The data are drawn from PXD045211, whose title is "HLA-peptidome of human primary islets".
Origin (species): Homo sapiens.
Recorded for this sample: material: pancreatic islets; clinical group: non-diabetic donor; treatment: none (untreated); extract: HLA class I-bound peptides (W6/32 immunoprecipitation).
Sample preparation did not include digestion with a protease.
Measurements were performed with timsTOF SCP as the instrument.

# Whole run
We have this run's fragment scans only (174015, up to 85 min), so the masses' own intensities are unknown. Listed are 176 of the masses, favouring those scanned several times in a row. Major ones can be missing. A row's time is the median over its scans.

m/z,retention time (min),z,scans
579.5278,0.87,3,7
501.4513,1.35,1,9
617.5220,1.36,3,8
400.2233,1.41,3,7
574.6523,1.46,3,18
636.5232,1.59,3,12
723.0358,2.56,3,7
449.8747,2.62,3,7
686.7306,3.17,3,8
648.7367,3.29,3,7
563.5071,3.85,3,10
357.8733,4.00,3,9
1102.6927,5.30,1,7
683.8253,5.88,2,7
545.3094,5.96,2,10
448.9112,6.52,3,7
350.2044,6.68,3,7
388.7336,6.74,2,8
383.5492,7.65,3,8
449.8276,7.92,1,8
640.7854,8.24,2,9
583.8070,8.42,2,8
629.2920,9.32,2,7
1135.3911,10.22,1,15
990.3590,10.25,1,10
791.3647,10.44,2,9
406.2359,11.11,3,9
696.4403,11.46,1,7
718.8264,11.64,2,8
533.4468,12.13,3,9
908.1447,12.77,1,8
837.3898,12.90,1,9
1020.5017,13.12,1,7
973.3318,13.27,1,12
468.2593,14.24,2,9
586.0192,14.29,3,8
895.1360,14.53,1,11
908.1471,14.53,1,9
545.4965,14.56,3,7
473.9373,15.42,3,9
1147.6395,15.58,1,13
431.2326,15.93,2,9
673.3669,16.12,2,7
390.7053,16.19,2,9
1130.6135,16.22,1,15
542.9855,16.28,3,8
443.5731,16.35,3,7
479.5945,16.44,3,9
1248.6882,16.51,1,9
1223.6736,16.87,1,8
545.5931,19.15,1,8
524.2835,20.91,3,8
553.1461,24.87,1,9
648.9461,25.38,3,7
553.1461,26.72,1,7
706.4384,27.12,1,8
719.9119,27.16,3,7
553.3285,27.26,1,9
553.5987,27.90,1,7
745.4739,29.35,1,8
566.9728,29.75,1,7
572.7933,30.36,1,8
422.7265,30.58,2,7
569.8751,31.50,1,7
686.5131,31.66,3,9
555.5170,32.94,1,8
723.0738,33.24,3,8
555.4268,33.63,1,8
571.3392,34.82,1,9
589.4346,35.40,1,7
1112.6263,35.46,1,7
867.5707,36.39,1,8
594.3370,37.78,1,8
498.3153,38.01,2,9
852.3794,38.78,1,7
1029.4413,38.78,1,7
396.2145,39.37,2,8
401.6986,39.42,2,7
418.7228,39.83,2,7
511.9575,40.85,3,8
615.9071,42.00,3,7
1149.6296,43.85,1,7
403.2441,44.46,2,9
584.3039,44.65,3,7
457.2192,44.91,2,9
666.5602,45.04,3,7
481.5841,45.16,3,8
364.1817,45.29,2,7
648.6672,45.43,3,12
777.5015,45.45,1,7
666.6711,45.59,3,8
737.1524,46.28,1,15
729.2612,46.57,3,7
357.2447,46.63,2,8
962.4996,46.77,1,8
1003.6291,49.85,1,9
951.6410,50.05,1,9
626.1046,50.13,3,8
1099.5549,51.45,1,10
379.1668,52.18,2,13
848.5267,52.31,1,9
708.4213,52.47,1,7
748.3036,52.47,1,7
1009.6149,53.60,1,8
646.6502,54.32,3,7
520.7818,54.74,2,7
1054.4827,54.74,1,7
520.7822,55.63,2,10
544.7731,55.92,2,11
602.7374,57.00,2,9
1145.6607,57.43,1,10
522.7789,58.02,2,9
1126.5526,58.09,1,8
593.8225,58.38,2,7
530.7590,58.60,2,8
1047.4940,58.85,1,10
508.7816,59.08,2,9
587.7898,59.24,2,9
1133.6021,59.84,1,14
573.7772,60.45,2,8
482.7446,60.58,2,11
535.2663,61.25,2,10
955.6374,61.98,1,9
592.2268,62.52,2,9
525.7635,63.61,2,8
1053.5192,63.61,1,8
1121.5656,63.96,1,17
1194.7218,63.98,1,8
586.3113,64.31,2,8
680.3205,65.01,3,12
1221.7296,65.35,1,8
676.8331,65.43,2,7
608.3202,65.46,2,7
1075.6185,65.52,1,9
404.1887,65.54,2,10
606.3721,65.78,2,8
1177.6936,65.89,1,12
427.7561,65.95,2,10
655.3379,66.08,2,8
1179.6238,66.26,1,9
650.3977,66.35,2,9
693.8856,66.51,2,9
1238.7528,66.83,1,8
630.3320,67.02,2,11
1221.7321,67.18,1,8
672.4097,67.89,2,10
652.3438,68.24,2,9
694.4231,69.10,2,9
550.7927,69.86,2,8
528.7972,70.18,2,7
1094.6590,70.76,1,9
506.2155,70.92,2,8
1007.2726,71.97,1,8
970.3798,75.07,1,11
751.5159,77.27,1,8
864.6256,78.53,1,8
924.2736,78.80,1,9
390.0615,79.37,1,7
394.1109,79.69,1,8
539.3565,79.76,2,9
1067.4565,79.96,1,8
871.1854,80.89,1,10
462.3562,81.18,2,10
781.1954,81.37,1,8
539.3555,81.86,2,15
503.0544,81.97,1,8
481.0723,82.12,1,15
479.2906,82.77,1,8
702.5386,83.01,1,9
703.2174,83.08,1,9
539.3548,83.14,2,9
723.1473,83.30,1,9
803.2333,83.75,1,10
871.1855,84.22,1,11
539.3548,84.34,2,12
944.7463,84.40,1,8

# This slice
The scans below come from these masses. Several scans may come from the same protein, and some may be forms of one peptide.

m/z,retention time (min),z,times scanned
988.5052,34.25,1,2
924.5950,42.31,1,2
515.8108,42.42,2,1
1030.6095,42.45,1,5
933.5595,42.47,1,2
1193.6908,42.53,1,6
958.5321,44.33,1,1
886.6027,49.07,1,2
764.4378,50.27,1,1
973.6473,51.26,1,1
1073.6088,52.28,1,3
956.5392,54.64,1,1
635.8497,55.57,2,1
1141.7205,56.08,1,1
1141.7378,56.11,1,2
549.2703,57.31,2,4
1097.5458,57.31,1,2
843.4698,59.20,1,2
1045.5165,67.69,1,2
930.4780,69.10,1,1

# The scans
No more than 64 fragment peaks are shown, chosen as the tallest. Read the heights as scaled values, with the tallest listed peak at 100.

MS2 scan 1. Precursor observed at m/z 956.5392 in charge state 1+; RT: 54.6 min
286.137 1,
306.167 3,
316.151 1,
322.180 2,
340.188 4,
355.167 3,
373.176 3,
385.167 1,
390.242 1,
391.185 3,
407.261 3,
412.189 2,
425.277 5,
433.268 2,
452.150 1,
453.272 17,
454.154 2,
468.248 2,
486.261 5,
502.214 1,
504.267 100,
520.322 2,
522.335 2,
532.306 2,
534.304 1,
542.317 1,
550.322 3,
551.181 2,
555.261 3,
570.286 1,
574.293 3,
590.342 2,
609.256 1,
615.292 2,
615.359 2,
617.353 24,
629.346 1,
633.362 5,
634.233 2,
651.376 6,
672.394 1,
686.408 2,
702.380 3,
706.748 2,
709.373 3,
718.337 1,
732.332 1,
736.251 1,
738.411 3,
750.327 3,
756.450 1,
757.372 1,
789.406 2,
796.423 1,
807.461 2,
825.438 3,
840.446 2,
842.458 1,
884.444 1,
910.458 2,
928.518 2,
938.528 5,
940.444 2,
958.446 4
Top candidate: EPLLPTSSL
Reliability: 95%
Fragment matches:
286.137 1 <internal PTS>,
306.167 3 <y3>,
316.151 1 <?>,
322.180 2 <?>,
340.188 4 <b3>,
355.167 3 <?>,
373.176 3 <internal PTSS>,
385.167 1 <?>,
390.242 1 <?>,
391.185 3 <?>,
407.261 3 <?>,
412.189 2 <?>,
425.277 5 <a4>,
433.268 2 <?>,
452.150 1 <?>,
453.272 17 <b4>,
454.154 2 <?>,
468.248 2 <?>,
486.261 5 <y5-18>,
502.214 1 <?>,
504.267 100 <y5>,
520.322 2 <?>,
522.335 2 <a5>,
532.306 2 <?>,
534.304 1 <?>,
542.317 1 <?>,
550.322 3 <b5>,
551.181 2 <?>,
555.261 3 <?>,
570.286 1 <?>,
574.293 3 <?>,
590.342 2 <?>,
609.256 1 <?>,
615.292 2 <?>,
615.359 2 <?>,
617.353 24 <y6>,
629.346 1 <?>,
633.362 5 <b6-18>,
634.233 2 <?>,
651.376 6 <b6>,
672.394 1 <?>,
686.408 2 <?>,
702.380 3 <?>,
706.748 2 <?>,
709.373 3 <?>,
718.337 1 <?>,
732.332 1 <?>,
736.251 1 <?>,
738.411 3 <b7>,
750.327 3 <?>,
756.450 1 <?>,
757.372 1 <?>,
789.406 2 <?>,
796.423 1 <?>,
807.461 2 <?>,
825.438 3 <b8>,
840.446 2 <?>,
842.458 1 <?>,
884.444 1 <?>,
910.458 2 <?>,
928.518 2 <?>,
938.528 5 <p-18>,
940.444 2 <?>,
958.446 4 <?>

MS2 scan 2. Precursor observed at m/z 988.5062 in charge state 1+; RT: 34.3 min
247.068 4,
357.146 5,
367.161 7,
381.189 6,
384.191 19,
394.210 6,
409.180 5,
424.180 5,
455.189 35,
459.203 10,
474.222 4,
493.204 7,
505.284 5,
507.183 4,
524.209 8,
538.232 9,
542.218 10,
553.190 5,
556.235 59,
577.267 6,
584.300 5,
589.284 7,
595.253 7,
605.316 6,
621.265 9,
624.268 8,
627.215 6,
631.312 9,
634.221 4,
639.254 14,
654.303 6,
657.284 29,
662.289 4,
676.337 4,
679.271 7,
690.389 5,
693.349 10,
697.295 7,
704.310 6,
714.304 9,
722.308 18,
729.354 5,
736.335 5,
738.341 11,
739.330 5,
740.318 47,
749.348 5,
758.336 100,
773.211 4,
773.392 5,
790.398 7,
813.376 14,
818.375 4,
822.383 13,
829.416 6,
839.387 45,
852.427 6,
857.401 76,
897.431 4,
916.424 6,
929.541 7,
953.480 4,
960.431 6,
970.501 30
Top candidate: TPNAGDTTVL
Reliability: 99%
Fragment matches:
247.068 4 <?>,
357.146 5 <?>,
367.161 7 <?>,
381.189 6 <?>,
384.191 19 <b4>,
394.210 6 <?>,
409.180 5 <?>,
424.180 5 <b5-17>,
455.189 35 <internal PNAGD>,
459.203 10 <?>,
474.222 4 <?>,
493.204 7 <?>,
505.284 5 <?>,
507.183 4 <?>,
524.209 8 <?>,
538.232 9 <b6-18>,
542.218 10 <?>,
553.190 5 <?>,
556.235 59 <b6>,
577.267 6 <?>,
584.300 5 <?>,
589.284 7 <?>,
595.253 7 <?>,
605.316 6 <y6>,
621.265 9 <?>,
624.268 8 <?>,
627.215 6 <?>,
631.312 9 <?>,
634.221 4 <?>,
639.254 14 <?>,
654.303 6 <?>,
657.284 29 <b7>,
662.289 4 <?>,
676.337 4 <?>,
679.271 7 <?>,
690.389 5 <?>,
693.349 10 <?>,
697.295 7 <?>,
704.310 6 <?>,
714.304 9 <?>,
722.308 18 <?>,
729.354 5 <?>,
736.335 5 <?>,
738.341 11 <?>,
739.330 5 <?>,
740.318 47 <b8-18>,
749.348 5 <?>,
758.336 100 <b8>,
773.211 4 <?>,
773.392 5 <?>,
790.398 7 <y8>,
813.376 14 <?>,
818.375 4 <?>,
822.383 13 <?>,
829.416 6 <a9>,
839.387 45 <b9-18>,
852.427 6 <?>,
857.401 76 <b9>,
897.431 4 <?>,
916.424 6 <?>,
929.541 7 <?>,
953.480 4 <?>,
960.431 6 <?>,
970.501 30 <p-18>

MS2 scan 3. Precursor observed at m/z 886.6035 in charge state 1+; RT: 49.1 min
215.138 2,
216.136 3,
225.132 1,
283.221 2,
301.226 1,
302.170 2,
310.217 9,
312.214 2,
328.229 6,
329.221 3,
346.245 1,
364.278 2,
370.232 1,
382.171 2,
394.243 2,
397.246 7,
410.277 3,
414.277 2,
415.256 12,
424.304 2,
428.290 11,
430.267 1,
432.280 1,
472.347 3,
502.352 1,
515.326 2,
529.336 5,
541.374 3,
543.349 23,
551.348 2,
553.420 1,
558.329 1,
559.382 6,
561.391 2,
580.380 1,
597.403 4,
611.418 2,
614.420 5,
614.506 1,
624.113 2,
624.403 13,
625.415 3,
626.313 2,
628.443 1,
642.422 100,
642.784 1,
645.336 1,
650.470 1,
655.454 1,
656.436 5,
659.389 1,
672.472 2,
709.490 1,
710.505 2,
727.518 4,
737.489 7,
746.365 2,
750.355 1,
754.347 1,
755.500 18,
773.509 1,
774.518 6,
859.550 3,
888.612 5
Top candidate: LTISKVLL
Reliability: 99%
Fragment matches:
215.138 2 <b2>,
216.136 3 <internal SK>,
225.132 1 <?>,
283.221 2 <?>,
301.226 1 <?>,
302.170 2 <internal TIS>,
310.217 9 <?>,
312.214 2 <?>,
328.229 6 <b3>,
329.221 3 <internal ISK>,
346.245 1 <?>,
364.278 2 <?>,
370.232 1 <?>,
382.171 2 <?>,
394.243 2 <?>,
397.246 7 <b4-18>,
410.277 3 <?>,
414.277 2 <?>,
415.256 12 <b4>,
424.304 2 <?>,
428.290 11 <internal ISKV>,
430.267 1 <internal TISK>,
432.280 1 <?>,
472.347 3 <y4>,
502.352 1 <?>,
515.326 2 <?>,
529.336 5 <?>,
541.374 3 <y5-18>,
543.349 23 <b5>,
551.348 2 <?>,
553.420 1 <?>,
558.329 1 <?>,
559.382 6 <y5>,
561.391 2 <?>,
580.380 1 <?>,
597.403 4 <?>,
611.418 2 <?>,
614.420 5 <a6>,
614.506 1 <?>,
624.113 2 <?>,
624.403 13 <b6-18>,
625.415 3 <b6-18 isotope>,
626.313 2 <?>,
628.443 1 <?>,
642.422 100 <b6>,
642.784 1 <?>,
645.336 1 <?>,
650.470 1 <?>,
655.454 1 <y6-17>,
656.436 5 <?>,
659.389 1 <?>,
672.472 2 <y6>,
709.490 1 <?>,
710.505 2 <?>,
727.518 4 <a7>,
737.489 7 <b7-18>,
746.365 2 <?>,
750.355 1 <?>,
754.347 1 <?>,
755.500 18 <b7>,
773.509 1 <y7>,
774.518 6 <?>,
859.550 3 <?>,
888.612 5 <?>

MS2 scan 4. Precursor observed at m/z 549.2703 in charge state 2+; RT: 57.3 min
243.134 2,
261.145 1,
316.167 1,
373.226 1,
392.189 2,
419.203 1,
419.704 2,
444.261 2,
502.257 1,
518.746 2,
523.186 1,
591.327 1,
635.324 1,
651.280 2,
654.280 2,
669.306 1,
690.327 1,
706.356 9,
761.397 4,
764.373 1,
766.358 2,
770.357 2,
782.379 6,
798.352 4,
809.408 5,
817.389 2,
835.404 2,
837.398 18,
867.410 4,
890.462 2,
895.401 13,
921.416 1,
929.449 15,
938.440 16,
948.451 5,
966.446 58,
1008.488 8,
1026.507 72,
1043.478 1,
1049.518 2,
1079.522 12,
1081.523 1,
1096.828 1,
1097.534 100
Top candidate: APFKFDMEL
Reliability: 99%
Fragment matches:
243.134 2 <y2-18>,
261.145 1 <y2>,
316.167 1 <b3>,
373.226 1 <internal PFK>,
392.189 2 <y3>,
419.203 1 <b7^2+>,
419.704 2 <?>,
444.261 2 <b4>,
502.257 1 <?>,
518.746 2 <?>,
523.186 1 <internal FDME>,
591.327 1 <b5>,
635.324 1 <internal PFKFD>,
651.280 2 <?>,
654.280 2 <y5>,
669.306 1 <?>,
690.327 1 <?>,
706.356 9 <b6>,
761.397 4 <?>,
764.373 1 <y6-18>,
766.358 2 <internal PFKFDM>,
770.357 2 <?>,
782.379 6 <y6>,
798.352 4 <?>,
809.408 5 <a7>,
817.389 2 <?>,
835.404 2 <?>,
837.398 18 <b7>,
867.410 4 <?>,
890.462 2 <?>,
895.401 13 <?>,
921.416 1 <?>,
929.449 15 <y7>,
938.440 16 <a8>,
948.451 5 <?>,
966.446 58 <b8>,
1008.488 8 <y8-18>,
1026.507 72 <y8>,
1043.478 1 <?>,
1049.518 2 <?>,
1079.522 12 <?>,
1081.523 1 <?>,
1096.828 1 <?>,
1097.534 100 <p>

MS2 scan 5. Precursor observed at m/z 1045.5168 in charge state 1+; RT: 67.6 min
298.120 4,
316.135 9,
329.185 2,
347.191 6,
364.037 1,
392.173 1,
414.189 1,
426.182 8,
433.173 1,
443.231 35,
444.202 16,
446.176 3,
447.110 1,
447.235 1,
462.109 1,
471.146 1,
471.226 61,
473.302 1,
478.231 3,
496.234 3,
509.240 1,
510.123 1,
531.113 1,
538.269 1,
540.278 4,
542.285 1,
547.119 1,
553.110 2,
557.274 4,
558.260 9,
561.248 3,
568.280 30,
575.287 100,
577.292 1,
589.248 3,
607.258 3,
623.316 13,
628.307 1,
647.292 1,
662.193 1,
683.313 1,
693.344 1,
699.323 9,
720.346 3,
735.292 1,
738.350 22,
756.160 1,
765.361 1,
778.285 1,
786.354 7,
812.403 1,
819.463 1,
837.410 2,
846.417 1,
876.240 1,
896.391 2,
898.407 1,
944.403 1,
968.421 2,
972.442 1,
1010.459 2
Top candidate: (-17.03)-QPVYPMSQL
Reliability: 99%
Fragment matches:
298.120 4 <internal PMS-18>,
316.135 9 <internal PMS>,
329.185 2 <y3-18>,
347.191 6 <y3>,
364.037 1 <?>,
392.173 1 <?>,
414.189 1 <?>,
426.182 8 <?>,
433.173 1 <?>,
443.231 35 <a4>,
444.202 16 <?>,
446.176 3 <?>,
447.110 1 <?>,
447.235 1 <?>,
462.109 1 <?>,
471.146 1 <?>,
471.226 61 <b4>,
473.302 1 <?>,
478.231 3 <y4>,
496.234 3 <?>,
509.240 1 <?>,
510.123 1 <?>,
531.113 1 <?>,
538.269 1 <?>,
540.278 4 <a5>,
542.285 1 <?>,
547.119 1 <?>,
553.110 2 <?>,
557.274 4 <y5-18>,
558.260 9 <y5-17>,
561.248 3 <?>,
568.280 30 <b5>,
575.287 100 <y5>,
577.292 1 <?>,
589.248 3 <?>,
607.258 3 <?>,
623.316 13 <?>,
628.307 1 <?>,
647.292 1 <?>,
662.193 1 <?>,
683.313 1 <?>,
693.344 1 <?>,
699.323 9 <b6>,
720.346 3 <y6-18>,
735.292 1 <?>,
738.350 22 <y6>,
756.160 1 <?>,
765.361 1 <?>,
778.285 1 <?>,
786.354 7 <b7>,
812.403 1 <?>,
819.463 1 <?>,
837.410 2 <y7>,
846.417 1 <?>,
876.240 1 <?>,
896.391 2 <b8-18>,
898.407 1 <?>,
944.403 1 <?>,
968.421 2 <?>,
972.442 1 <?>,
1010.459 2 <?>

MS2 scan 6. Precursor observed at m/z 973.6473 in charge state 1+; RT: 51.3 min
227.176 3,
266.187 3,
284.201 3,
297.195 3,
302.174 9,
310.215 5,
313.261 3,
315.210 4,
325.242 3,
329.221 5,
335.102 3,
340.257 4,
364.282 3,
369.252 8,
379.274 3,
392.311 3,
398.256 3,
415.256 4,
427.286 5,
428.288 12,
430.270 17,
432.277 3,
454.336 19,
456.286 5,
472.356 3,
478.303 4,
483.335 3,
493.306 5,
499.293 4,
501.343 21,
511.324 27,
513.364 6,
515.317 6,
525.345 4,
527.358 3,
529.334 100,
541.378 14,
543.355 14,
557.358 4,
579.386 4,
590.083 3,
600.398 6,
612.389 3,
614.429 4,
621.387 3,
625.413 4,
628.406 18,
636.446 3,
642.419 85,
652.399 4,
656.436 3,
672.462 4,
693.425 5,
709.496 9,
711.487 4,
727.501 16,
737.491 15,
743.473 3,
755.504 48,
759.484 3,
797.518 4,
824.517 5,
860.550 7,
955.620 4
Top candidate: TISKVLLSI
Reliability: 99%
Fragment matches:
227.176 3 <internal LL>,
266.187 3 <?>,
284.201 3 <?>,
297.195 3 <?>,
302.174 9 <b3>,
310.215 5 <?>,
313.261 3 <?>,
315.210 4 <?>,
325.242 3 <?>,
329.221 5 <internal ISK>,
335.102 3 <?>,
340.257 4 <?>,
364.282 3 <?>,
369.252 8 <?>,
379.274 3 <?>,
392.311 3 <?>,
398.256 3 <?>,
415.256 4 <?>,
427.286 5 <y4-18>,
428.288 12 <internal ISKV>,
430.270 17 <b4>,
432.277 3 <?>,
454.336 19 <internal KVLL>,
456.286 5 <?>,
472.356 3 <?>,
478.303 4 <?>,
483.335 3 <?>,
493.306 5 <?>,
499.293 4 <?>,
501.343 21 <a5>,
511.324 27 <b5-18>,
513.364 6 <?>,
515.317 6 <?>,
525.345 4 <?>,
527.358 3 <?>,
529.334 100 <b5>,
541.378 14 <?>,
543.355 14 <?>,
557.358 4 <?>,
579.386 4 <?>,
590.083 3 <?>,
600.398 6 <?>,
612.389 3 <?>,
614.429 4 <a6>,
621.387 3 <?>,
625.413 4 <b6-17>,
628.406 18 <?>,
636.446 3 <?>,
642.419 85 <b6>,
652.399 4 <?>,
656.436 3 <?>,
672.462 4 <y6>,
693.425 5 <?>,
709.496 9 <?>,
711.487 4 <?>,
727.501 16 <a7>,
737.491 15 <b7-18>,
743.473 3 <?>,
755.504 48 <b7>,
759.484 3 <y7>,
797.518 4 <?>,
824.517 5 <b8-18>,
860.550 7 <?>,
955.620 4 <p-18>

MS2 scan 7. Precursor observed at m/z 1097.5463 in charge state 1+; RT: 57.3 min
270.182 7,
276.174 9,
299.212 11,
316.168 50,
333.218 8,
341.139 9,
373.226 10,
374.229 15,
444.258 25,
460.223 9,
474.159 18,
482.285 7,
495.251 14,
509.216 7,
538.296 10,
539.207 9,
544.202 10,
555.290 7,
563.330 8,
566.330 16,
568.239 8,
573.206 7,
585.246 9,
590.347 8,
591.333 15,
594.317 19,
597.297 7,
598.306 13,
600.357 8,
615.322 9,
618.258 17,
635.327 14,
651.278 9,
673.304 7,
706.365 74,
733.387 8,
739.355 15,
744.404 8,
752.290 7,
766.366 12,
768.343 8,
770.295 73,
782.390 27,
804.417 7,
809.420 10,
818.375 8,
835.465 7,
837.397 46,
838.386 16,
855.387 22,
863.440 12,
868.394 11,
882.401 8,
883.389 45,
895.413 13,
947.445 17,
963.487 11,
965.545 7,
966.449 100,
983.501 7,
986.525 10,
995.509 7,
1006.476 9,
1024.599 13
Same neutral mass as scan 4, in a different charge state and at about the same time. Recurring here: that scan's b3, b4, b5, b6, b7, b8 and y6.
Top candidate: APFKFDMEL
Reliability: 99%
Fragment matches:
270.182 7 <?>,
276.174 9 <?>,
299.212 11 <?>,
316.168 50 <b3>,
333.218 8 <?>,
341.139 9 <?>,
373.226 10 <internal PFK>,
374.229 15 <?>,
444.258 25 <b4>,
460.223 9 <?>,
474.159 18 <?>,
482.285 7 <?>,
495.251 14 <?>,
509.216 7 <?>,
538.296 10 <?>,
539.207 9 <?>,
544.202 10 <?>,
555.290 7 <?>,
563.330 8 <a5>,
566.330 16 <?>,
568.239 8 <?>,
573.206 7 <?>,
585.246 9 <?>,
590.347 8 <?>,
591.333 15 <b5>,
594.317 19 <?>,
597.297 7 <?>,
598.306 13 <?>,
600.357 8 <?>,
615.322 9 <?>,
618.258 17 <?>,
635.327 14 <internal PFKFD>,
651.278 9 <?>,
673.304 7 <?>,
706.365 74 <b6>,
733.387 8 <?>,
739.355 15 <?>,
744.404 8 <?>,
752.290 7 <?>,
766.366 12 <internal PFKFDM>,
768.343 8 <?>,
770.295 73 <?>,
782.390 27 <y6>,
804.417 7 <?>,
809.420 10 <?>,
818.375 8 <?>,
835.465 7 <?>,
837.397 46 <b7>,
838.386 16 <b7 isotope>,
855.387 22 <?>,
863.440 12 <?>,
868.394 11 <?>,
882.401 8 <?>,
883.389 45 <?>,
895.413 13 <?>,
947.445 17 <?>,
963.487 11 <?>,
965.545 7 <?>,
966.449 100 <b8>,
983.501 7 <?>,
986.525 10 <?>,
995.509 7 <?>,
1006.476 9 <?>,
1024.599 13 <?>

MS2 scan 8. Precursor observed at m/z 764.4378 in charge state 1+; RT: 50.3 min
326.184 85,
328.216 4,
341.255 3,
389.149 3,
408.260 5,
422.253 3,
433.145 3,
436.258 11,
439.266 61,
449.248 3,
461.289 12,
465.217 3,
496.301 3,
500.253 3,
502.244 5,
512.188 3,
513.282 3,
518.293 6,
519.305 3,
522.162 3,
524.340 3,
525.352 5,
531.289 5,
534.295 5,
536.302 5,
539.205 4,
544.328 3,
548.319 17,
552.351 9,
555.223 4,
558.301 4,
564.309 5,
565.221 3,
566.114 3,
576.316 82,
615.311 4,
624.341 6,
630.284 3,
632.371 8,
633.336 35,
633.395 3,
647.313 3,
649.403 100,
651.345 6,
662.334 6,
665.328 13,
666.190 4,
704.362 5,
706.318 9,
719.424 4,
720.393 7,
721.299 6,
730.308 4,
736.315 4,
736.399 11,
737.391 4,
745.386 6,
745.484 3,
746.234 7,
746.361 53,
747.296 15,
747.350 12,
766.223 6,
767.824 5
Top candidate: DPIIHGL
Reliability: 90%
Fragment matches:
326.184 85 <?>,
328.216 4 <?>,
341.255 3 <?>,
389.149 3 <?>,
408.260 5 <?>,
422.253 3 <?>,
433.145 3 <?>,
436.258 11 <?>,
439.266 61 <?>,
449.248 3 <?>,
461.289 12 <internal PIIH>,
465.217 3 <?>,
496.301 3 <?>,
500.253 3 <?>,
502.244 5 <?>,
512.188 3 <?>,
513.282 3 <?>,
518.293 6 <?>,
519.305 3 <?>,
522.162 3 <?>,
524.340 3 <?>,
525.352 5 <?>,
531.289 5 <?>,
534.295 5 <?>,
536.302 5 <?>,
539.205 4 <?>,
544.328 3 <?>,
548.319 17 <a5>,
552.351 9 <y5>,
555.223 4 <?>,
558.301 4 <b5-18>,
564.309 5 <?>,
565.221 3 <?>,
566.114 3 <?>,
576.316 82 <b5>,
615.311 4 <?>,
624.341 6 <?>,
630.284 3 <?>,
632.371 8 <?>,
633.336 35 <b6>,
633.395 3 <?>,
647.313 3 <?>,
649.403 100 <y6>,
651.345 6 <?>,
662.334 6 <?>,
665.328 13 <?>,
666.190 4 <?>,
704.362 5 <?>,
706.318 9 <?>,
719.424 4 <?>,
720.393 7 <?>,
721.299 6 <?>,
730.308 4 <?>,
736.315 4 <?>,
736.399 11 <?>,
737.391 4 <?>,
745.386 6 <?>,
745.484 3 <?>,
746.234 7 <?>,
746.361 53 <?>,
747.296 15 <?>,
747.350 12 <?>,
766.223 6 <?>,
767.824 5 <?>

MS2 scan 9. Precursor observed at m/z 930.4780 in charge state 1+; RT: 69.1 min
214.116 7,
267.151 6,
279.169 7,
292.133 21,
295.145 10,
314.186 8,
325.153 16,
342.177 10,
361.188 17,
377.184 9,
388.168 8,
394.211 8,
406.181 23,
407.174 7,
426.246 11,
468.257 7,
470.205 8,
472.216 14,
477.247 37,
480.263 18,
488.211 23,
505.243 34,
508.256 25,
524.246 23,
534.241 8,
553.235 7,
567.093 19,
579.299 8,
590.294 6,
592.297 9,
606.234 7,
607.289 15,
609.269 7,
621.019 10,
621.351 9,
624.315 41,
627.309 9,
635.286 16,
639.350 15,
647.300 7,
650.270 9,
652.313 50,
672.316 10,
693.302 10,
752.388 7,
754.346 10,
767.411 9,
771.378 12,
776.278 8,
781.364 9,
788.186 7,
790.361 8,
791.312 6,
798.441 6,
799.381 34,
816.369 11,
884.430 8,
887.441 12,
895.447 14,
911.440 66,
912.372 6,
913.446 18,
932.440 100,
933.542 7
Top candidate: YQGGVFFL
Reliability: 99%
Fragment matches:
214.116 7 <internal GGV>,
267.151 6 <?>,
279.169 7 <y2>,
292.133 21 <b2>,
295.145 10 <?>,
314.186 8 <?>,
325.153 16 <?>,
342.177 10 <internal QGGV>,
361.188 17 <internal GGVF>,
377.184 9 <?>,
388.168 8 <b4-18>,
394.211 8 <internal VFF>,
406.181 23 <b4>,
407.174 7 <?>,
426.246 11 <y3>,
468.257 7 <?>,
470.205 8 <?>,
472.216 14 <?>,
477.247 37 <a5>,
480.263 18 <?>,
488.211 23 <b5-17>,
505.243 34 <b5>,
508.256 25 <?>,
524.246 23 <?>,
534.241 8 <?>,
553.235 7 <?>,
567.093 19 <?>,
579.299 8 <?>,
590.294 6 <?>,
592.297 9 <?>,
606.234 7 <?>,
607.289 15 <?>,
609.269 7 <?>,
621.019 10 <?>,
621.351 9 <?>,
624.315 41 <a6>,
627.309 9 <?>,
635.286 16 <b6-17>,
639.350 15 <y6>,
647.300 7 <?>,
650.270 9 <?>,
652.313 50 <b6>,
672.316 10 <?>,
693.302 10 <?>,
752.388 7 <?>,
754.346 10 <?>,
767.411 9 <y7>,
771.378 12 <a7>,
776.278 8 <?>,
781.364 9 <b7-18>,
788.186 7 <?>,
790.361 8 <?>,
791.312 6 <?>,
798.441 6 <?>,
799.381 34 <b7>,
816.369 11 <?>,
884.430 8 <?>,
887.441 12 <?>,
895.447 14 <?>,
911.440 66 <?>,
912.372 6 <?>,
913.446 18 <p-17>,
932.440 100 <?>,
933.542 7 <?>

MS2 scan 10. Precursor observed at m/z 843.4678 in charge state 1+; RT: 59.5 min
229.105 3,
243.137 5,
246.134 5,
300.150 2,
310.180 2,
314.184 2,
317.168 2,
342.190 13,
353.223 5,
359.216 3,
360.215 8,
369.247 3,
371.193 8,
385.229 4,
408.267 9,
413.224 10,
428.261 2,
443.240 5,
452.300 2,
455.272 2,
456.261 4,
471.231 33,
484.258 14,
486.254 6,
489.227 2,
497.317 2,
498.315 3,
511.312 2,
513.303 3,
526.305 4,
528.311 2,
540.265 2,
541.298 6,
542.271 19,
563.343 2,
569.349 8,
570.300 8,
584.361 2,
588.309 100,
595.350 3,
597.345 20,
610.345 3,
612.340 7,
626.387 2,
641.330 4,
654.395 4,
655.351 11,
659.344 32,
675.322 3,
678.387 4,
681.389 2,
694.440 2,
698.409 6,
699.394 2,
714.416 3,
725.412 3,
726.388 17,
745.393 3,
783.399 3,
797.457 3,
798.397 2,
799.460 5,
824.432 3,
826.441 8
Top candidate: ALAPMLEV
Reliability: 99%
Fragment matches:
229.105 3 <internal PM>,
243.137 5 <internal LE>,
246.134 5 <?>,
300.150 2 <?>,
310.180 2 <?>,
314.184 2 <?>,
317.168 2 <?>,
342.190 13 <internal PML>,
353.223 5 <b4>,
359.216 3 <?>,
360.215 8 <y3>,
369.247 3 <?>,
371.193 8 <?>,
385.229 4 <?>,
408.267 9 <?>,
413.224 10 <internal LAPM>,
428.261 2 <?>,
443.240 5 <?>,
452.300 2 <?>,
455.272 2 <?>,
456.261 4 <a5>,
471.231 33 <internal PMLE>,
484.258 14 <b5>,
486.254 6 <?>,
489.227 2 <?>,
497.317 2 <?>,
498.315 3 <?>,
511.312 2 <?>,
513.303 3 <?>,
526.305 4 <?>,
528.311 2 <?>,
540.265 2 <?>,
541.298 6 <?>,
542.271 19 <?>,
563.343 2 <?>,
569.349 8 <a6>,
570.300 8 <y5-18>,
584.361 2 <?>,
588.309 100 <y5>,
595.350 3 <?>,
597.345 20 <b6>,
610.345 3 <?>,
612.340 7 <?>,
626.387 2 <?>,
641.330 4 <y6-18>,
654.395 4 <?>,
655.351 11 <?>,
659.344 32 <y6>,
675.322 3 <?>,
678.387 4 <?>,
681.389 2 <?>,
694.440 2 <?>,
698.409 6 <?>,
699.394 2 <?>,
714.416 3 <?>,
725.412 3 <?>,
726.388 17 <b7>,
745.393 3 <?>,
783.399 3 <?>,
797.457 3 <?>,
798.397 2 <?>,
799.460 5 <?>,
824.432 3 <?>,
826.441 8 <p-17>

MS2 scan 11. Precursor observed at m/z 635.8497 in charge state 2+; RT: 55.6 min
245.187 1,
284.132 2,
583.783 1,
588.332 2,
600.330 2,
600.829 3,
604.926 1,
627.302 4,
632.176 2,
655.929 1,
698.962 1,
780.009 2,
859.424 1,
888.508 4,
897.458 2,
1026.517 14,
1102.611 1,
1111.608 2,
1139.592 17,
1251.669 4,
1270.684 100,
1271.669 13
Top candidate: APDVGRMGIEIL
Reliability: 99%
Fragment matches:
245.187 1 <y2>,
284.132 2 <b3>,
583.783 1 <?>,
588.332 2 <?>,
600.330 2 <y11^2+>,
600.829 3 <y11^2+ isotope>,
604.926 1 <?>,
627.302 4 <?>,
632.176 2 <?>,
655.929 1 <?>,
698.962 1 <?>,
780.009 2 <?>,
859.424 1 <?>,
888.508 4 <y8>,
897.458 2 <b9>,
1026.517 14 <b10>,
1102.611 1 <y10>,
1111.608 2 <a11>,
1139.592 17 <b11>,
1251.669 4 <?>,
1270.684 100 <p>,
1271.669 13 <p isotope>

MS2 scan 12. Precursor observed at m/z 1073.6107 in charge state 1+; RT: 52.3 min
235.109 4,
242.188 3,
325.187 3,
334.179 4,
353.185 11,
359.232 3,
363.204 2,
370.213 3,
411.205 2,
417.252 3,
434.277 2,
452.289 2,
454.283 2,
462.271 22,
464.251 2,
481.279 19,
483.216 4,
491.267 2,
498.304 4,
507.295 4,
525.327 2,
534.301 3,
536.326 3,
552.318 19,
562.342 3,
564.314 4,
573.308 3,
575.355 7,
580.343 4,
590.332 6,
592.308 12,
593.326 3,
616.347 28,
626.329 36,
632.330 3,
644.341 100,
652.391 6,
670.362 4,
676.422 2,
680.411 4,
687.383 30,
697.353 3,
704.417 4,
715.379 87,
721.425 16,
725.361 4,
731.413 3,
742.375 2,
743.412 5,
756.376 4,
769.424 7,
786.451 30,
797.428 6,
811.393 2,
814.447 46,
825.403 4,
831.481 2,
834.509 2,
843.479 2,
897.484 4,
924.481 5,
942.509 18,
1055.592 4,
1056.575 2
Top candidate: (-17.03)-QQLKYAVQI
Reliability: 99%
Fragment matches:
235.109 4 <internal YA>,
242.188 3 <internal LK>,
325.187 3 <a3>,
334.179 4 <internal YAV>,
353.185 11 <b3>,
359.232 3 <y3>,
363.204 2 <internal KYA>,
370.213 3 <?>,
411.205 2 <?>,
417.252 3 <?>,
434.277 2 <?>,
452.289 2 <?>,
454.283 2 <?>,
462.271 22 <internal KYAV>,
464.251 2 <b4-17>,
481.279 19 <b4>,
483.216 4 <?>,
491.267 2 <?>,
498.304 4 <?>,
507.295 4 <?>,
525.327 2 <?>,
534.301 3 <?>,
536.326 3 <?>,
552.318 19 <?>,
562.342 3 <?>,
564.314 4 <?>,
573.308 3 <?>,
575.355 7 <?>,
580.343 4 <?>,
590.332 6 <?>,
592.308 12 <?>,
593.326 3 <y5>,
616.347 28 <a5>,
626.329 36 <b5-18>,
632.330 3 <?>,
644.341 100 <b5>,
652.391 6 <?>,
670.362 4 <?>,
676.422 2 <?>,
680.411 4 <?>,
687.383 30 <a6>,
697.353 3 <?>,
704.417 4 <?>,
715.379 87 <b6>,
721.425 16 <y6>,
725.361 4 <?>,
731.413 3 <?>,
742.375 2 <?>,
743.412 5 <?>,
756.376 4 <?>,
769.424 7 <?>,
786.451 30 <a7>,
797.428 6 <b7-17>,
811.393 2 <?>,
814.447 46 <b7>,
825.403 4 <?>,
831.481 2 <?>,
834.509 2 <y7>,
843.479 2 <?>,
897.484 4 <?>,
924.481 5 <?>,
942.509 18 <b8>,
1055.592 4 <p-18>,
1056.575 2 <p-17>

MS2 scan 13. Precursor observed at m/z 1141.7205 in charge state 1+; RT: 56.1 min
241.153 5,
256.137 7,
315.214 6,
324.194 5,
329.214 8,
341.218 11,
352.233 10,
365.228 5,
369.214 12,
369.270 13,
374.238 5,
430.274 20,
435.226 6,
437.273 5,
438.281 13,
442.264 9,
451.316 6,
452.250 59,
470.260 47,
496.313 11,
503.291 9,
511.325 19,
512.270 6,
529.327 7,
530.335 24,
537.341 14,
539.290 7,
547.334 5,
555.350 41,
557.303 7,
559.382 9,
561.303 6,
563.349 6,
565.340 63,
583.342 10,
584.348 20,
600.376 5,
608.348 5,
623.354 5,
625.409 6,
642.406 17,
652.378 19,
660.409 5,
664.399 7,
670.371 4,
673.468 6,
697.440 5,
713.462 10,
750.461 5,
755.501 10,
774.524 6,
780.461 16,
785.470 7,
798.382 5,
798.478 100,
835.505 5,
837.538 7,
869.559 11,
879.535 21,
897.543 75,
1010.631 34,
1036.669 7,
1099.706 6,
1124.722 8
Compared with scan 3, the neutral mass is about 255.12 Da heavier. Recurring here: scan 3's y5. Moved by the same mass: that scan's b2 to 470.260 (b5 here), b3 to 583.342 (b6 here), b4 to 670.371 (b7 here), b5 to 798.478 (b8 here), b6 to 897.543 (b9 here).
Top candidate: SPALTISKVLL
Reliability: 99%
Fragment matches:
241.153 5 <?>,
256.137 7 <b3>,
315.214 6 <?>,
324.194 5 <?>,
329.214 8 <internal ISK>,
341.218 11 <a4>,
352.233 10 <?>,
365.228 5 <?>,
369.214 12 <b4>,
369.270 13 <?>,
374.238 5 <?>,
430.274 20 <internal TISK>,
435.226 6 <?>,
437.273 5 <?>,
438.281 13 <?>,
442.264 9 <a5>,
451.316 6 <?>,
452.250 59 <b5-18>,
470.260 47 <b5>,
496.313 11 <internal PALTI>,
503.291 9 <?>,
511.325 19 <?>,
512.270 6 <?>,
529.327 7 <?>,
530.335 24 <?>,
537.341 14 <?>,
539.290 7 <?>,
547.334 5 <?>,
555.350 41 <a6>,
557.303 7 <?>,
559.382 9 <y5>,
561.303 6 <?>,
563.349 6 <?>,
565.340 63 <b6-18>,
583.342 10 <b6>,
584.348 20 <?>,
600.376 5 <?>,
608.348 5 <?>,
623.354 5 <?>,
625.409 6 <?>,
642.406 17 <?>,
652.378 19 <b7-18>,
660.409 5 <?>,
664.399 7 <?>,
670.371 4 <b7>,
673.468 6 <?>,
697.440 5 <?>,
713.462 10 <?>,
750.461 5 <?>,
755.501 10 <y7-18>,
774.524 6 <?>,
780.461 16 <b8-18>,
785.470 7 <?>,
798.382 5 <?>,
798.478 100 <b8>,
835.505 5 <?>,
837.538 7 <?>,
869.559 11 <y8-17>,
879.535 21 <b9-18>,
897.543 75 <b9>,
1010.631 34 <b10>,
1036.669 7 <y10-18>,
1099.706 6 <?>,
1124.722 8 <p-17>

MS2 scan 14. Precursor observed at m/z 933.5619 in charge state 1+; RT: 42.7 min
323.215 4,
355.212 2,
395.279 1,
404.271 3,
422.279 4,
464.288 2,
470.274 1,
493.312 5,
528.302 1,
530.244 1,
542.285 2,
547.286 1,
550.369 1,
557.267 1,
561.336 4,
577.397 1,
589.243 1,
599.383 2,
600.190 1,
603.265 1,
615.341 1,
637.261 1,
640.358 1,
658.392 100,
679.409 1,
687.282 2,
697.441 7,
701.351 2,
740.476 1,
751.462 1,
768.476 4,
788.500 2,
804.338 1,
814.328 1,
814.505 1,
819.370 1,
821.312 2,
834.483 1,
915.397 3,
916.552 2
Top candidate: FKPPKVAF
Reliability: 99%
Fragment matches:
323.215 4 <?>,
355.212 2 <?>,
395.279 1 <?>,
404.271 3 <?>,
422.279 4 <internal PPKV>,
464.288 2 <y4>,
470.274 1 <b4>,
493.312 5 <internal PPKVA>,
528.302 1 <?>,
530.244 1 <?>,
542.285 2 <?>,
547.286 1 <?>,
550.369 1 <?>,
557.267 1 <?>,
561.336 4 <y5>,
577.397 1 <?>,
589.243 1 <?>,
599.383 2 <?>,
600.190 1 <?>,
603.265 1 <?>,
615.341 1 <?>,
637.261 1 <?>,
640.358 1 <?>,
658.392 100 <y6>,
679.409 1 <?>,
687.282 2 <?>,
697.441 7 <b6>,
701.351 2 <?>,
740.476 1 <a7>,
751.462 1 <b7-17>,
768.476 4 <b7>,
788.500 2 <?>,
804.338 1 <?>,
814.328 1 <?>,
814.505 1 <?>,
819.370 1 <?>,
821.312 2 <?>,
834.483 1 <?>,
915.397 3 <?>,
916.552 2 <?>

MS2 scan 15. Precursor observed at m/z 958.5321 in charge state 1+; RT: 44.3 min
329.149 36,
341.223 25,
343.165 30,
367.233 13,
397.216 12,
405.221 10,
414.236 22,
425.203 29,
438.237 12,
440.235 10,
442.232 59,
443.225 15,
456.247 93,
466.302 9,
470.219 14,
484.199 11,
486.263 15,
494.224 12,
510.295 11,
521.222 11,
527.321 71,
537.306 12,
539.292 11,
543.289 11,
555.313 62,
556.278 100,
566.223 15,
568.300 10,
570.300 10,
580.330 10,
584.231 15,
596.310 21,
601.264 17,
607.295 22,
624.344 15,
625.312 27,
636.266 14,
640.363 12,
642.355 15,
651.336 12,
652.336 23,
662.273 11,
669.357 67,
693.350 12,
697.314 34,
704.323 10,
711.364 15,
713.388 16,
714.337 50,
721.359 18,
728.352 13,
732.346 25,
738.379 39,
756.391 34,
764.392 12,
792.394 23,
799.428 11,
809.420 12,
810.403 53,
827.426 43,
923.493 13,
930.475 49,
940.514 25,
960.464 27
Top candidate: ILNDVNSAL
Reliability: 90%
Other contenders: DNILNVSAI (prob. 10%)
More than one peptide fits the precursor and some of the fragments.
Fragment matches, taking the likeliest candidate:
329.149 36 <internal NDV>,
341.223 25 <b3>,
343.165 30 <internal LND>,
367.233 13 <?>,
397.216 12 <?>,
405.221 10 <?>,
414.236 22 <?>,
425.203 29 <?>,
438.237 12 <b4-18>,
440.235 10 <?>,
442.232 59 <internal LNDV>,
443.225 15 <?>,
456.247 93 <b4>,
466.302 9 <?>,
470.219 14 <?>,
484.199 11 <?>,
486.263 15 <y5-17>,
494.224 12 <?>,
510.295 11 <?>,
521.222 11 <?>,
527.321 71 <a5>,
537.306 12 <b5-18>,
539.292 11 <?>,
543.289 11 <?>,
555.313 62 <b5>,
556.278 100 <?>,
566.223 15 <?>,
568.300 10 <?>,
570.300 10 <?>,
580.330 10 <?>,
584.231 15 <?>,
596.310 21 <?>,
601.264 17 <?>,
607.295 22 <?>,
624.344 15 <?>,
625.312 27 <?>,
636.266 14 <?>,
640.363 12 <?>,
642.355 15 <?>,
651.336 12 <b6-18>,
652.336 23 <b6-17>,
662.273 11 <?>,
669.357 67 <b6>,
693.350 12 <?>,
697.314 34 <?>,
704.323 10 <?>,
711.364 15 <?>,
713.388 16 <?>,
714.337 50 <y7-18>,
721.359 18 <?>,
728.352 13 <?>,
732.346 25 <y7>,
738.379 39 <b7-18>,
756.391 34 <b7>,
764.392 12 <?>,
792.394 23 <?>,
799.428 11 <a8>,
809.420 12 <b8-18>,
810.403 53 <b8-17>,
827.426 43 <b8>,
923.493 13 <?>,
930.475 49 <?>,
940.514 25 <p-18>,
960.464 27 <?>

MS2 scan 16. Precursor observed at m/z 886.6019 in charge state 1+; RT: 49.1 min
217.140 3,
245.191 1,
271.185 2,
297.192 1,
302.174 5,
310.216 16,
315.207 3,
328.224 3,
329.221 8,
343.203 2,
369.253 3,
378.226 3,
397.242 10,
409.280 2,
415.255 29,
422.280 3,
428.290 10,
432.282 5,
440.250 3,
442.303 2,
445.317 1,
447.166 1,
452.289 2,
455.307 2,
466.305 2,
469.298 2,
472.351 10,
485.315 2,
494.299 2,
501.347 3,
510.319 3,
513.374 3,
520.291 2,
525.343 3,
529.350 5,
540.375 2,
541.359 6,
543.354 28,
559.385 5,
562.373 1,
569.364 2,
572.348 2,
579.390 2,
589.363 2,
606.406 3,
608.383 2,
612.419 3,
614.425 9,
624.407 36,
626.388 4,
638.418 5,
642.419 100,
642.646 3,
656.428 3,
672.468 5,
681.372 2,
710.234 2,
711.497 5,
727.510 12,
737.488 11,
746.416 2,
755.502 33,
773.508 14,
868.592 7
The same precursor as scan 3 and at about the same time. Shared peaks include scan 3's b4, b5, b6, b7, y4, y5, y6 and y7.
Top candidate: LTISKVLL
Reliability: 99%
Fragment matches:
217.140 3 <?>,
245.191 1 <y2>,
271.185 2 <?>,
297.192 1 <internal SKV-18>,
302.174 5 <internal TIS>,
310.216 16 <?>,
315.207 3 <internal SKV>,
328.224 3 <b3>,
329.221 8 <internal ISK>,
343.203 2 <?>,
369.253 3 <?>,
378.226 3 <?>,
397.242 10 <b4-18>,
409.280 2 <?>,
415.255 29 <b4>,
422.280 3 <?>,
428.290 10 <internal ISKV>,
432.282 5 <?>,
440.250 3 <?>,
442.303 2 <?>,
445.317 1 <?>,
447.166 1 <?>,
452.289 2 <?>,
455.307 2 <?>,
466.305 2 <?>,
469.298 2 <?>,
472.351 10 <y4>,
485.315 2 <?>,
494.299 2 <?>,
501.347 3 <?>,
510.319 3 <?>,
513.374 3 <?>,
520.291 2 <?>,
525.343 3 <b5-18>,
529.350 5 <?>,
540.375 2 <?>,
541.359 6 <?>,
543.354 28 <b5>,
559.385 5 <y5>,
562.373 1 <?>,
569.364 2 <?>,
572.348 2 <?>,
579.390 2 <?>,
589.363 2 <?>,
606.406 3 <?>,
608.383 2 <?>,
612.419 3 <?>,
614.425 9 <a6>,
624.407 36 <b6-18>,
626.388 4 <?>,
638.418 5 <?>,
642.419 100 <b6>,
642.646 3 <?>,
656.428 3 <?>,
672.468 5 <y6>,
681.372 2 <?>,
710.234 2 <?>,
711.497 5 <?>,
727.510 12 <a7>,
737.488 11 <b7-18>,
746.416 2 <?>,
755.502 33 <b7>,
773.508 14 <y7>,
868.592 7 <p-18>

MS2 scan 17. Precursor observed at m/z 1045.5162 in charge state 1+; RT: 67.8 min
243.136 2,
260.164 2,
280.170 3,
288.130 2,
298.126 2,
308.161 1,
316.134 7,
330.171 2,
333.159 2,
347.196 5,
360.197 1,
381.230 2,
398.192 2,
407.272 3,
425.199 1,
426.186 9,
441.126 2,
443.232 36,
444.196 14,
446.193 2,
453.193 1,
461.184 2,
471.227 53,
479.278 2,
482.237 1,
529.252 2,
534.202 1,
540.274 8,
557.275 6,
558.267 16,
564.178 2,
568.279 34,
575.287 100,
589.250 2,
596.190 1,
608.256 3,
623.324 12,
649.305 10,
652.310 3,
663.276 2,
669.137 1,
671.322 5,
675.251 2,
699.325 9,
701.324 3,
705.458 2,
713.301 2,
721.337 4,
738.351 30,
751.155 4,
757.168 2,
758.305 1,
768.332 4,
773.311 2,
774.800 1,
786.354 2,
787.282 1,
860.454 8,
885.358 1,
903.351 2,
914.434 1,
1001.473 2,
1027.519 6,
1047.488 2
Same precursor as scan 5 and at about the same time. Recurring here: that scan's b4, b5, b6, b7, y3, y5 and y6.
Top candidate: (-17.03)-QPVYPMSQL
Reliability: 99%
Fragment matches:
243.136 2 <?>,
260.164 2 <y2>,
280.170 3 <a3>,
288.130 2 <?>,
298.126 2 <internal PMS-18>,
308.161 1 <b3>,
316.134 7 <internal PMS>,
330.171 2 <?>,
333.159 2 <?>,
347.196 5 <y3>,
360.197 1 <internal PVY>,
381.230 2 <?>,
398.192 2 <?>,
407.272 3 <?>,
425.199 1 <?>,
426.186 9 <?>,
441.126 2 <?>,
443.232 36 <a4>,
444.196 14 <internal PMSQ>,
446.193 2 <?>,
453.193 1 <?>,
461.184 2 <?>,
471.227 53 <b4>,
479.278 2 <?>,
482.237 1 <?>,
529.252 2 <?>,
534.202 1 <?>,
540.274 8 <?>,
557.275 6 <y5-18>,
558.267 16 <y5-17>,
564.178 2 <?>,
568.279 34 <b5>,
575.287 100 <y5>,
589.250 2 <?>,
596.190 1 <?>,
608.256 3 <?>,
623.324 12 <?>,
649.305 10 <?>,
652.310 3 <?>,
663.276 2 <?>,
669.137 1 <?>,
671.322 5 <a6>,
675.251 2 <?>,
699.325 9 <b6>,
701.324 3 <?>,
705.458 2 <?>,
713.301 2 <?>,
721.337 4 <y6-17>,
738.351 30 <y6>,
751.155 4 <?>,
757.168 2 <?>,
758.305 1 <?>,
768.332 4 <b7-18>,
773.311 2 <?>,
774.800 1 <?>,
786.354 2 <b7>,
787.282 1 <?>,
860.454 8 <?>,
885.358 1 <?>,
903.351 2 <?>,
914.434 1 <b8>,
1001.473 2 <?>,
1027.519 6 <p-18>,
1047.488 2 <?>

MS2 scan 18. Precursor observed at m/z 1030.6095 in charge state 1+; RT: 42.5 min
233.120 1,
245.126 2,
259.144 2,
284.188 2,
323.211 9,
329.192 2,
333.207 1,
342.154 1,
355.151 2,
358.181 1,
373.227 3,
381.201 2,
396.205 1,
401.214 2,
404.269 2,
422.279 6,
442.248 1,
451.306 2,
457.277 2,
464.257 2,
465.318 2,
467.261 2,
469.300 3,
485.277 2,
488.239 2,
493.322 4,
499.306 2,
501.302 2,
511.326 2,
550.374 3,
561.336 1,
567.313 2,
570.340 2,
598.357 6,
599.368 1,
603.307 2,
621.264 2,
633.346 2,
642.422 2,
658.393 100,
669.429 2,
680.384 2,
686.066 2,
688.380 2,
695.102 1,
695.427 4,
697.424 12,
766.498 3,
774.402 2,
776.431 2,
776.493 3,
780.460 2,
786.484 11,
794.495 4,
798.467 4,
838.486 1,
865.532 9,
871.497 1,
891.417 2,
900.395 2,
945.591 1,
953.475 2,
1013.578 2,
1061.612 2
Relative to scan 14, this peptide measures about 97.05 Da heavier. Shared peaks include that scan's y5 and y6. Moved by the same mass: scan 14's b4 to 567.313 (b5 here), b6 to 794.495 (b7 here), b7 to 865.532 (b8 here).
Top candidate: PFKPPKVAF
Reliability: 99%
Fragment matches:
233.120 1 <?>,
245.126 2 <b2>,
259.144 2 <?>,
284.188 2 <?>,
323.211 9 <internal KPP>,
329.192 2 <?>,
333.207 1 <?>,
342.154 1 <?>,
355.151 2 <?>,
358.181 1 <?>,
373.227 3 <b3>,
381.201 2 <?>,
396.205 1 <?>,
401.214 2 <?>,
404.269 2 <?>,
422.279 6 <internal PPKV>,
442.248 1 <?>,
451.306 2 <internal KPPK>,
457.277 2 <?>,
464.257 2 <?>,
465.318 2 <?>,
467.261 2 <?>,
469.300 3 <?>,
485.277 2 <?>,
488.239 2 <?>,
493.322 4 <?>,
499.306 2 <?>,
501.302 2 <?>,
511.326 2 <?>,
550.374 3 <?>,
561.336 1 <y5>,
567.313 2 <b5>,
570.340 2 <?>,
598.357 6 <?>,
599.368 1 <?>,
603.307 2 <?>,
621.264 2 <?>,
633.346 2 <?>,
642.422 2 <?>,
658.393 100 <y6>,
669.429 2 <?>,
680.384 2 <?>,
686.066 2 <?>,
688.380 2 <?>,
695.102 1 <?>,
695.427 4 <b6>,
697.424 12 <?>,
766.498 3 <a7>,
774.402 2 <?>,
776.431 2 <?>,
776.493 3 <b7-18>,
780.460 2 <?>,
786.484 11 <y7>,
794.495 4 <b7>,
798.467 4 <?>,
838.486 1 <?>,
865.532 9 <b8>,
871.497 1 <?>,
891.417 2 <?>,
900.395 2 <?>,
945.591 1 <?>,
953.475 2 <?>,
1013.578 2 <p-17>,
1061.612 2 <?>

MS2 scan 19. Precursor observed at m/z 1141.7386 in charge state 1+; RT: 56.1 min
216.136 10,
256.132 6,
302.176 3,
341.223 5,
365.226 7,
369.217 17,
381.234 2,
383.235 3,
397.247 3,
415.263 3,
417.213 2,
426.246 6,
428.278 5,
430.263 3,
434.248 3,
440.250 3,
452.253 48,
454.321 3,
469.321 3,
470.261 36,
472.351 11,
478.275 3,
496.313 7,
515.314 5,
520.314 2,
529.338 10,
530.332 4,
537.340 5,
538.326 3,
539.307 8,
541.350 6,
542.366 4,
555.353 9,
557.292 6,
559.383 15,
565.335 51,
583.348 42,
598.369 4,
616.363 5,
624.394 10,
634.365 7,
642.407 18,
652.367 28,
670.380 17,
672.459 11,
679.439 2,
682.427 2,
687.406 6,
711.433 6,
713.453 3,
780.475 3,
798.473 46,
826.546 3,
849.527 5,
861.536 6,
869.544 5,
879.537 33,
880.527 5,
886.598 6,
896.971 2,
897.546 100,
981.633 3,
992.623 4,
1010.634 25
The same precursor as scan 13 and at about the same time. Recurring here: that scan's b4, b5, b6, b7, b8, b9, b10 and y5.
Top candidate: SPALTISKVLL
Reliability: 99%
Fragment matches:
216.136 10 <internal SK>,
256.132 6 <b3>,
302.176 3 <internal TIS>,
341.223 5 <a4>,
365.226 7 <?>,
369.217 17 <b4>,
381.234 2 <?>,
383.235 3 <internal PALT>,
397.247 3 <?>,
415.263 3 <internal LTIS>,
417.213 2 <?>,
426.246 6 <?>,
428.278 5 <?>,
430.263 3 <internal TISK>,
434.248 3 <?>,
440.250 3 <?>,
452.253 48 <b5-18>,
454.321 3 <?>,
469.321 3 <?>,
470.261 36 <b5>,
472.351 11 <y4>,
478.275 3 <?>,
496.313 7 <internal PALTI>,
515.314 5 <?>,
520.314 2 <?>,
529.338 10 <?>,
530.332 4 <?>,
537.340 5 <?>,
538.326 3 <?>,
539.307 8 <?>,
541.350 6 <?>,
542.366 4 <y5-17>,
555.353 9 <a6>,
557.292 6 <?>,
559.383 15 <y5>,
565.335 51 <b6-18>,
583.348 42 <b6>,
598.369 4 <?>,
616.363 5 <?>,
624.394 10 <?>,
634.365 7 <?>,
642.407 18 <?>,
652.367 28 <b7-18>,
670.380 17 <b7>,
672.459 11 <y6>,
679.439 2 <?>,
682.427 2 <?>,
687.406 6 <?>,
711.433 6 <?>,
713.453 3 <?>,
780.475 3 <b8-18>,
798.473 46 <b8>,
826.546 3 <?>,
849.527 5 <?>,
861.536 6 <?>,
869.544 5 <a9>,
879.537 33 <b9-18>,
880.527 5 <b9-17>,
886.598 6 <y8>,
896.971 2 <?>,
897.546 100 <b9>,
981.633 3 <?>,
992.623 4 <b10-18>,
1010.634 25 <b10>

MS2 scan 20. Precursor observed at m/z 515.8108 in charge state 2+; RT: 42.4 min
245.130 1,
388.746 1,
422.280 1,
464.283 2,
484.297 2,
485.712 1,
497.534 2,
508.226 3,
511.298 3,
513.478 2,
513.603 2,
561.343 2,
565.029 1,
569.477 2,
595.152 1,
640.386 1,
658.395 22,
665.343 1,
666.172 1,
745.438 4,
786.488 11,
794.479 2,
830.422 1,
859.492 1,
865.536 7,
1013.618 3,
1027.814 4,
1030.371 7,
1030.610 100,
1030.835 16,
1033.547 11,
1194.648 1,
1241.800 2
Same neutral mass as scan 18, in a different charge state and at about the same time. Shared peaks include scan 18's b2, b7, b8, y5, y6 and y7.
Top candidate: PFKPPKVAF
Reliability: 99%
Fragment matches:
245.130 1 <b2>,
388.746 1 <b7-18^2+>,
422.280 1 <internal PPKV>,
464.283 2 <y4>,
484.297 2 <?>,
485.712 1 <?>,
497.534 2 <?>,
508.226 3 <?>,
511.298 3 <?>,
513.478 2 <?>,
513.603 2 <?>,
561.343 2 <y5>,
565.029 1 <?>,
569.477 2 <?>,
595.152 1 <?>,
640.386 1 <?>,
658.395 22 <y6>,
665.343 1 <?>,
666.172 1 <?>,
745.438 4 <?>,
786.488 11 <y7>,
794.479 2 <b7>,
830.422 1 <?>,
859.492 1 <?>,
865.536 7 <b8>,
1013.618 3 <?>,
1027.814 4 <?>,
1030.371 7 <?>,
1030.610 100 <p>,
1030.835 16 <?>,
1033.547 11 <?>,
1194.648 1 <?>,
1241.800 2 <?>

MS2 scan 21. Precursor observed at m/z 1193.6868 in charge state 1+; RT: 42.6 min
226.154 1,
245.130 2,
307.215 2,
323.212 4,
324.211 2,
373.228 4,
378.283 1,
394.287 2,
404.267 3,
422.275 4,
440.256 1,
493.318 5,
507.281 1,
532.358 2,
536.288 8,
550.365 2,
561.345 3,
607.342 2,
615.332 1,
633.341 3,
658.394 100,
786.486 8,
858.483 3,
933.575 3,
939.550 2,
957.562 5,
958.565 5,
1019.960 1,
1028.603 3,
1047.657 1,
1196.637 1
Compared with scan 20, the neutral mass is about 163.07 Da heavier. Recurring here: that scan's y5, y6 and y7. Moved by the same mass: that scan's b7 to 957.562 (b8 here), b8 to 1028.603 (b9 here).
Top candidate: YPFKPPKVAF
Reliability: 99%
Fragment matches:
226.154 1 <internal KP>,
245.130 2 <internal PF>,
307.215 2 <?>,
323.212 4 <internal KPP>,
324.211 2 <?>,
373.228 4 <internal PFK>,
378.283 1 <?>,
394.287 2 <?>,
404.267 3 <?>,
422.275 4 <internal PPKV>,
440.256 1 <?>,
493.318 5 <internal PPKVA>,
507.281 1 <?>,
532.358 2 <?>,
536.288 8 <b4>,
550.365 2 <?>,
561.345 3 <y5>,
607.342 2 <?>,
615.332 1 <b5-18>,
633.341 3 <b5>,
658.394 100 <y6>,
786.486 8 <y7>,
858.483 3 <b7>,
933.575 3 <y8>,
939.550 2 <b8-18>,
957.562 5 <b8>,
958.565 5 <b8 isotope>,
1019.960 1 <?>,
1028.603 3 <b9>,
1047.657 1 <?>,
1196.637 1 <?>

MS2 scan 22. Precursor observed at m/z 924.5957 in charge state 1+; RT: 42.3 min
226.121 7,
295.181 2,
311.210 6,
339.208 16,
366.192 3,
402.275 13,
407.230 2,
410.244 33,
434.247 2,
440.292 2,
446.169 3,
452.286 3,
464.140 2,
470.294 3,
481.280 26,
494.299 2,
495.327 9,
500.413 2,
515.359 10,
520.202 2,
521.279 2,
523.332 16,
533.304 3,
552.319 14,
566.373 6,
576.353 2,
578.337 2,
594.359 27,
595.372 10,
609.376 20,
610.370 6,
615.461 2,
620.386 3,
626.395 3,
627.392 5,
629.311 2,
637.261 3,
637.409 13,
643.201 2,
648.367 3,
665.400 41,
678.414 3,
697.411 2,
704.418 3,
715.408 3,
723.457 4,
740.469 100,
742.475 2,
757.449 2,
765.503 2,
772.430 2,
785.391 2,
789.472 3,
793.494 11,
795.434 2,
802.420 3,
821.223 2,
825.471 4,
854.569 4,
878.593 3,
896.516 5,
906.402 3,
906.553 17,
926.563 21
Top candidate: ALPQIAAKI
Reliability: 99%
Fragment matches:
226.121 7 <internal PQ>,
295.181 2 <?>,
311.210 6 <?>,
339.208 16 <internal LPQ>,
366.192 3 <?>,
402.275 13 <y4>,
407.230 2 <?>,
410.244 33 <b4>,
434.247 2 <?>,
440.292 2 <?>,
446.169 3 <?>,
452.286 3 <internal LPQI>,
464.140 2 <?>,
470.294 3 <?>,
481.280 26 <internal PQIAA>,
494.299 2 <?>,
495.327 9 <a5>,
500.413 2 <?>,
515.359 10 <y5>,
520.202 2 <?>,
521.279 2 <?>,
523.332 16 <b5>,
533.304 3 <?>,
552.319 14 <?>,
566.373 6 <a6>,
576.353 2 <b6-18>,
578.337 2 <?>,
594.359 27 <b6>,
595.372 10 <b6 isotope>,
609.376 20 <internal PQIAAK>,
610.370 6 <internal PQIAAK isotope>,
615.461 2 <?>,
620.386 3 <?>,
626.395 3 <y6-17>,
627.392 5 <?>,
629.311 2 <?>,
637.261 3 <?>,
637.409 13 <a7>,
643.201 2 <?>,
648.367 3 <b7-17>,
665.400 41 <b7>,
678.414 3 <?>,
697.411 2 <?>,
704.418 3 <?>,
715.408 3 <?>,
723.457 4 <y7-17>,
740.469 100 <y7>,
742.475 2 <?>,
757.449 2 <?>,
765.503 2 <a8>,
772.430 2 <?>,
785.391 2 <?>,
789.472 3 <?>,
793.494 11 <b8>,
795.434 2 <?>,
802.420 3 <?>,
821.223 2 <?>,
825.471 4 <?>,
854.569 4 <?>,
878.593 3 <?>,
896.516 5 <?>,
906.402 3 <?>,
906.553 17 <?>,
926.563 21 <?>

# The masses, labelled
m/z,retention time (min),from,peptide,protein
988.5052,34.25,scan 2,TPNAGDTTVL,METAP2
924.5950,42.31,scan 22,ALPQIAAKI,FLOT2
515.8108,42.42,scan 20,PFKPPKVAF,UBE2D2 (or a close relative)
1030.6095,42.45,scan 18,PFKPPKVAF,UBE2D2 (or a close relative)
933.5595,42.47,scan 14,FKPPKVAF,UBE2D2 (or a close relative)
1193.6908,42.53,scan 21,YPFKPPKVAF,UBE2D2 (or a close relative)
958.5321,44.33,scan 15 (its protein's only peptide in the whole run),ILNDVNSAL,COG3 (rests on one peptide)
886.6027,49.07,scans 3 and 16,LTISKVLL,UBE2D2 (or a close relative)
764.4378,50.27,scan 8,DPIIHGL,-
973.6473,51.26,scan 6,TISKVLLSI,UBE2D2 (or a close relative)
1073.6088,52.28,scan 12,(-17.03)-QQLKYAVQI,JAK1
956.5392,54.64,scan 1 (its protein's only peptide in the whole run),EPLLPTSSL,PALB2 (rests on one peptide)
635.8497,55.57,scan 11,APDVGRMGIEIL,FLOT2
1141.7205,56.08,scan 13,SPALTISKVLL,UBE2D2 (or a close relative)
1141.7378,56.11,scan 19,SPALTISKVLL,UBE2D2 (or a close relative)
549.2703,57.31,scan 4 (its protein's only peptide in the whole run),APFKFDMEL,MAPK1 (rests on one peptide)
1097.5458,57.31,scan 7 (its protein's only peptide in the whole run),APFKFDMEL,MAPK1 (rests on one peptide)
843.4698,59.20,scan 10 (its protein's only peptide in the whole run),ALAPMLEV,EMC8 (rests on one peptide)
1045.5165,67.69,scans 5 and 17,(-17.03)-QPVYPMSQL,JAK1
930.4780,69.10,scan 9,YQGGVFFL,UBE2D2 (or a close relative)

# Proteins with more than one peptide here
- Scans 3, 6, 9, 13, 14, 16, 18, 19, 20 and 21: 7 peptides of Ubiquitin-conjugating enzyme E2 D2 (UBE2D2, P62837). These scans cover residues 45-52, 60-69 and 94-106 of its 147 residues. Each could also come from a close relative.
- Scans 5, 12 and 17: 2 peptides of Tyrosine-protein kinase JAK1 (JAK1, P23458). These scans cover residues 565-573 and 979-987 of its 1154 residues.
- Scans 11 and 22: 2 peptides of Flotillin-2 (FLOT2, Q14254). These scans cover residues 139-150 and 363-371 of its 428 residues.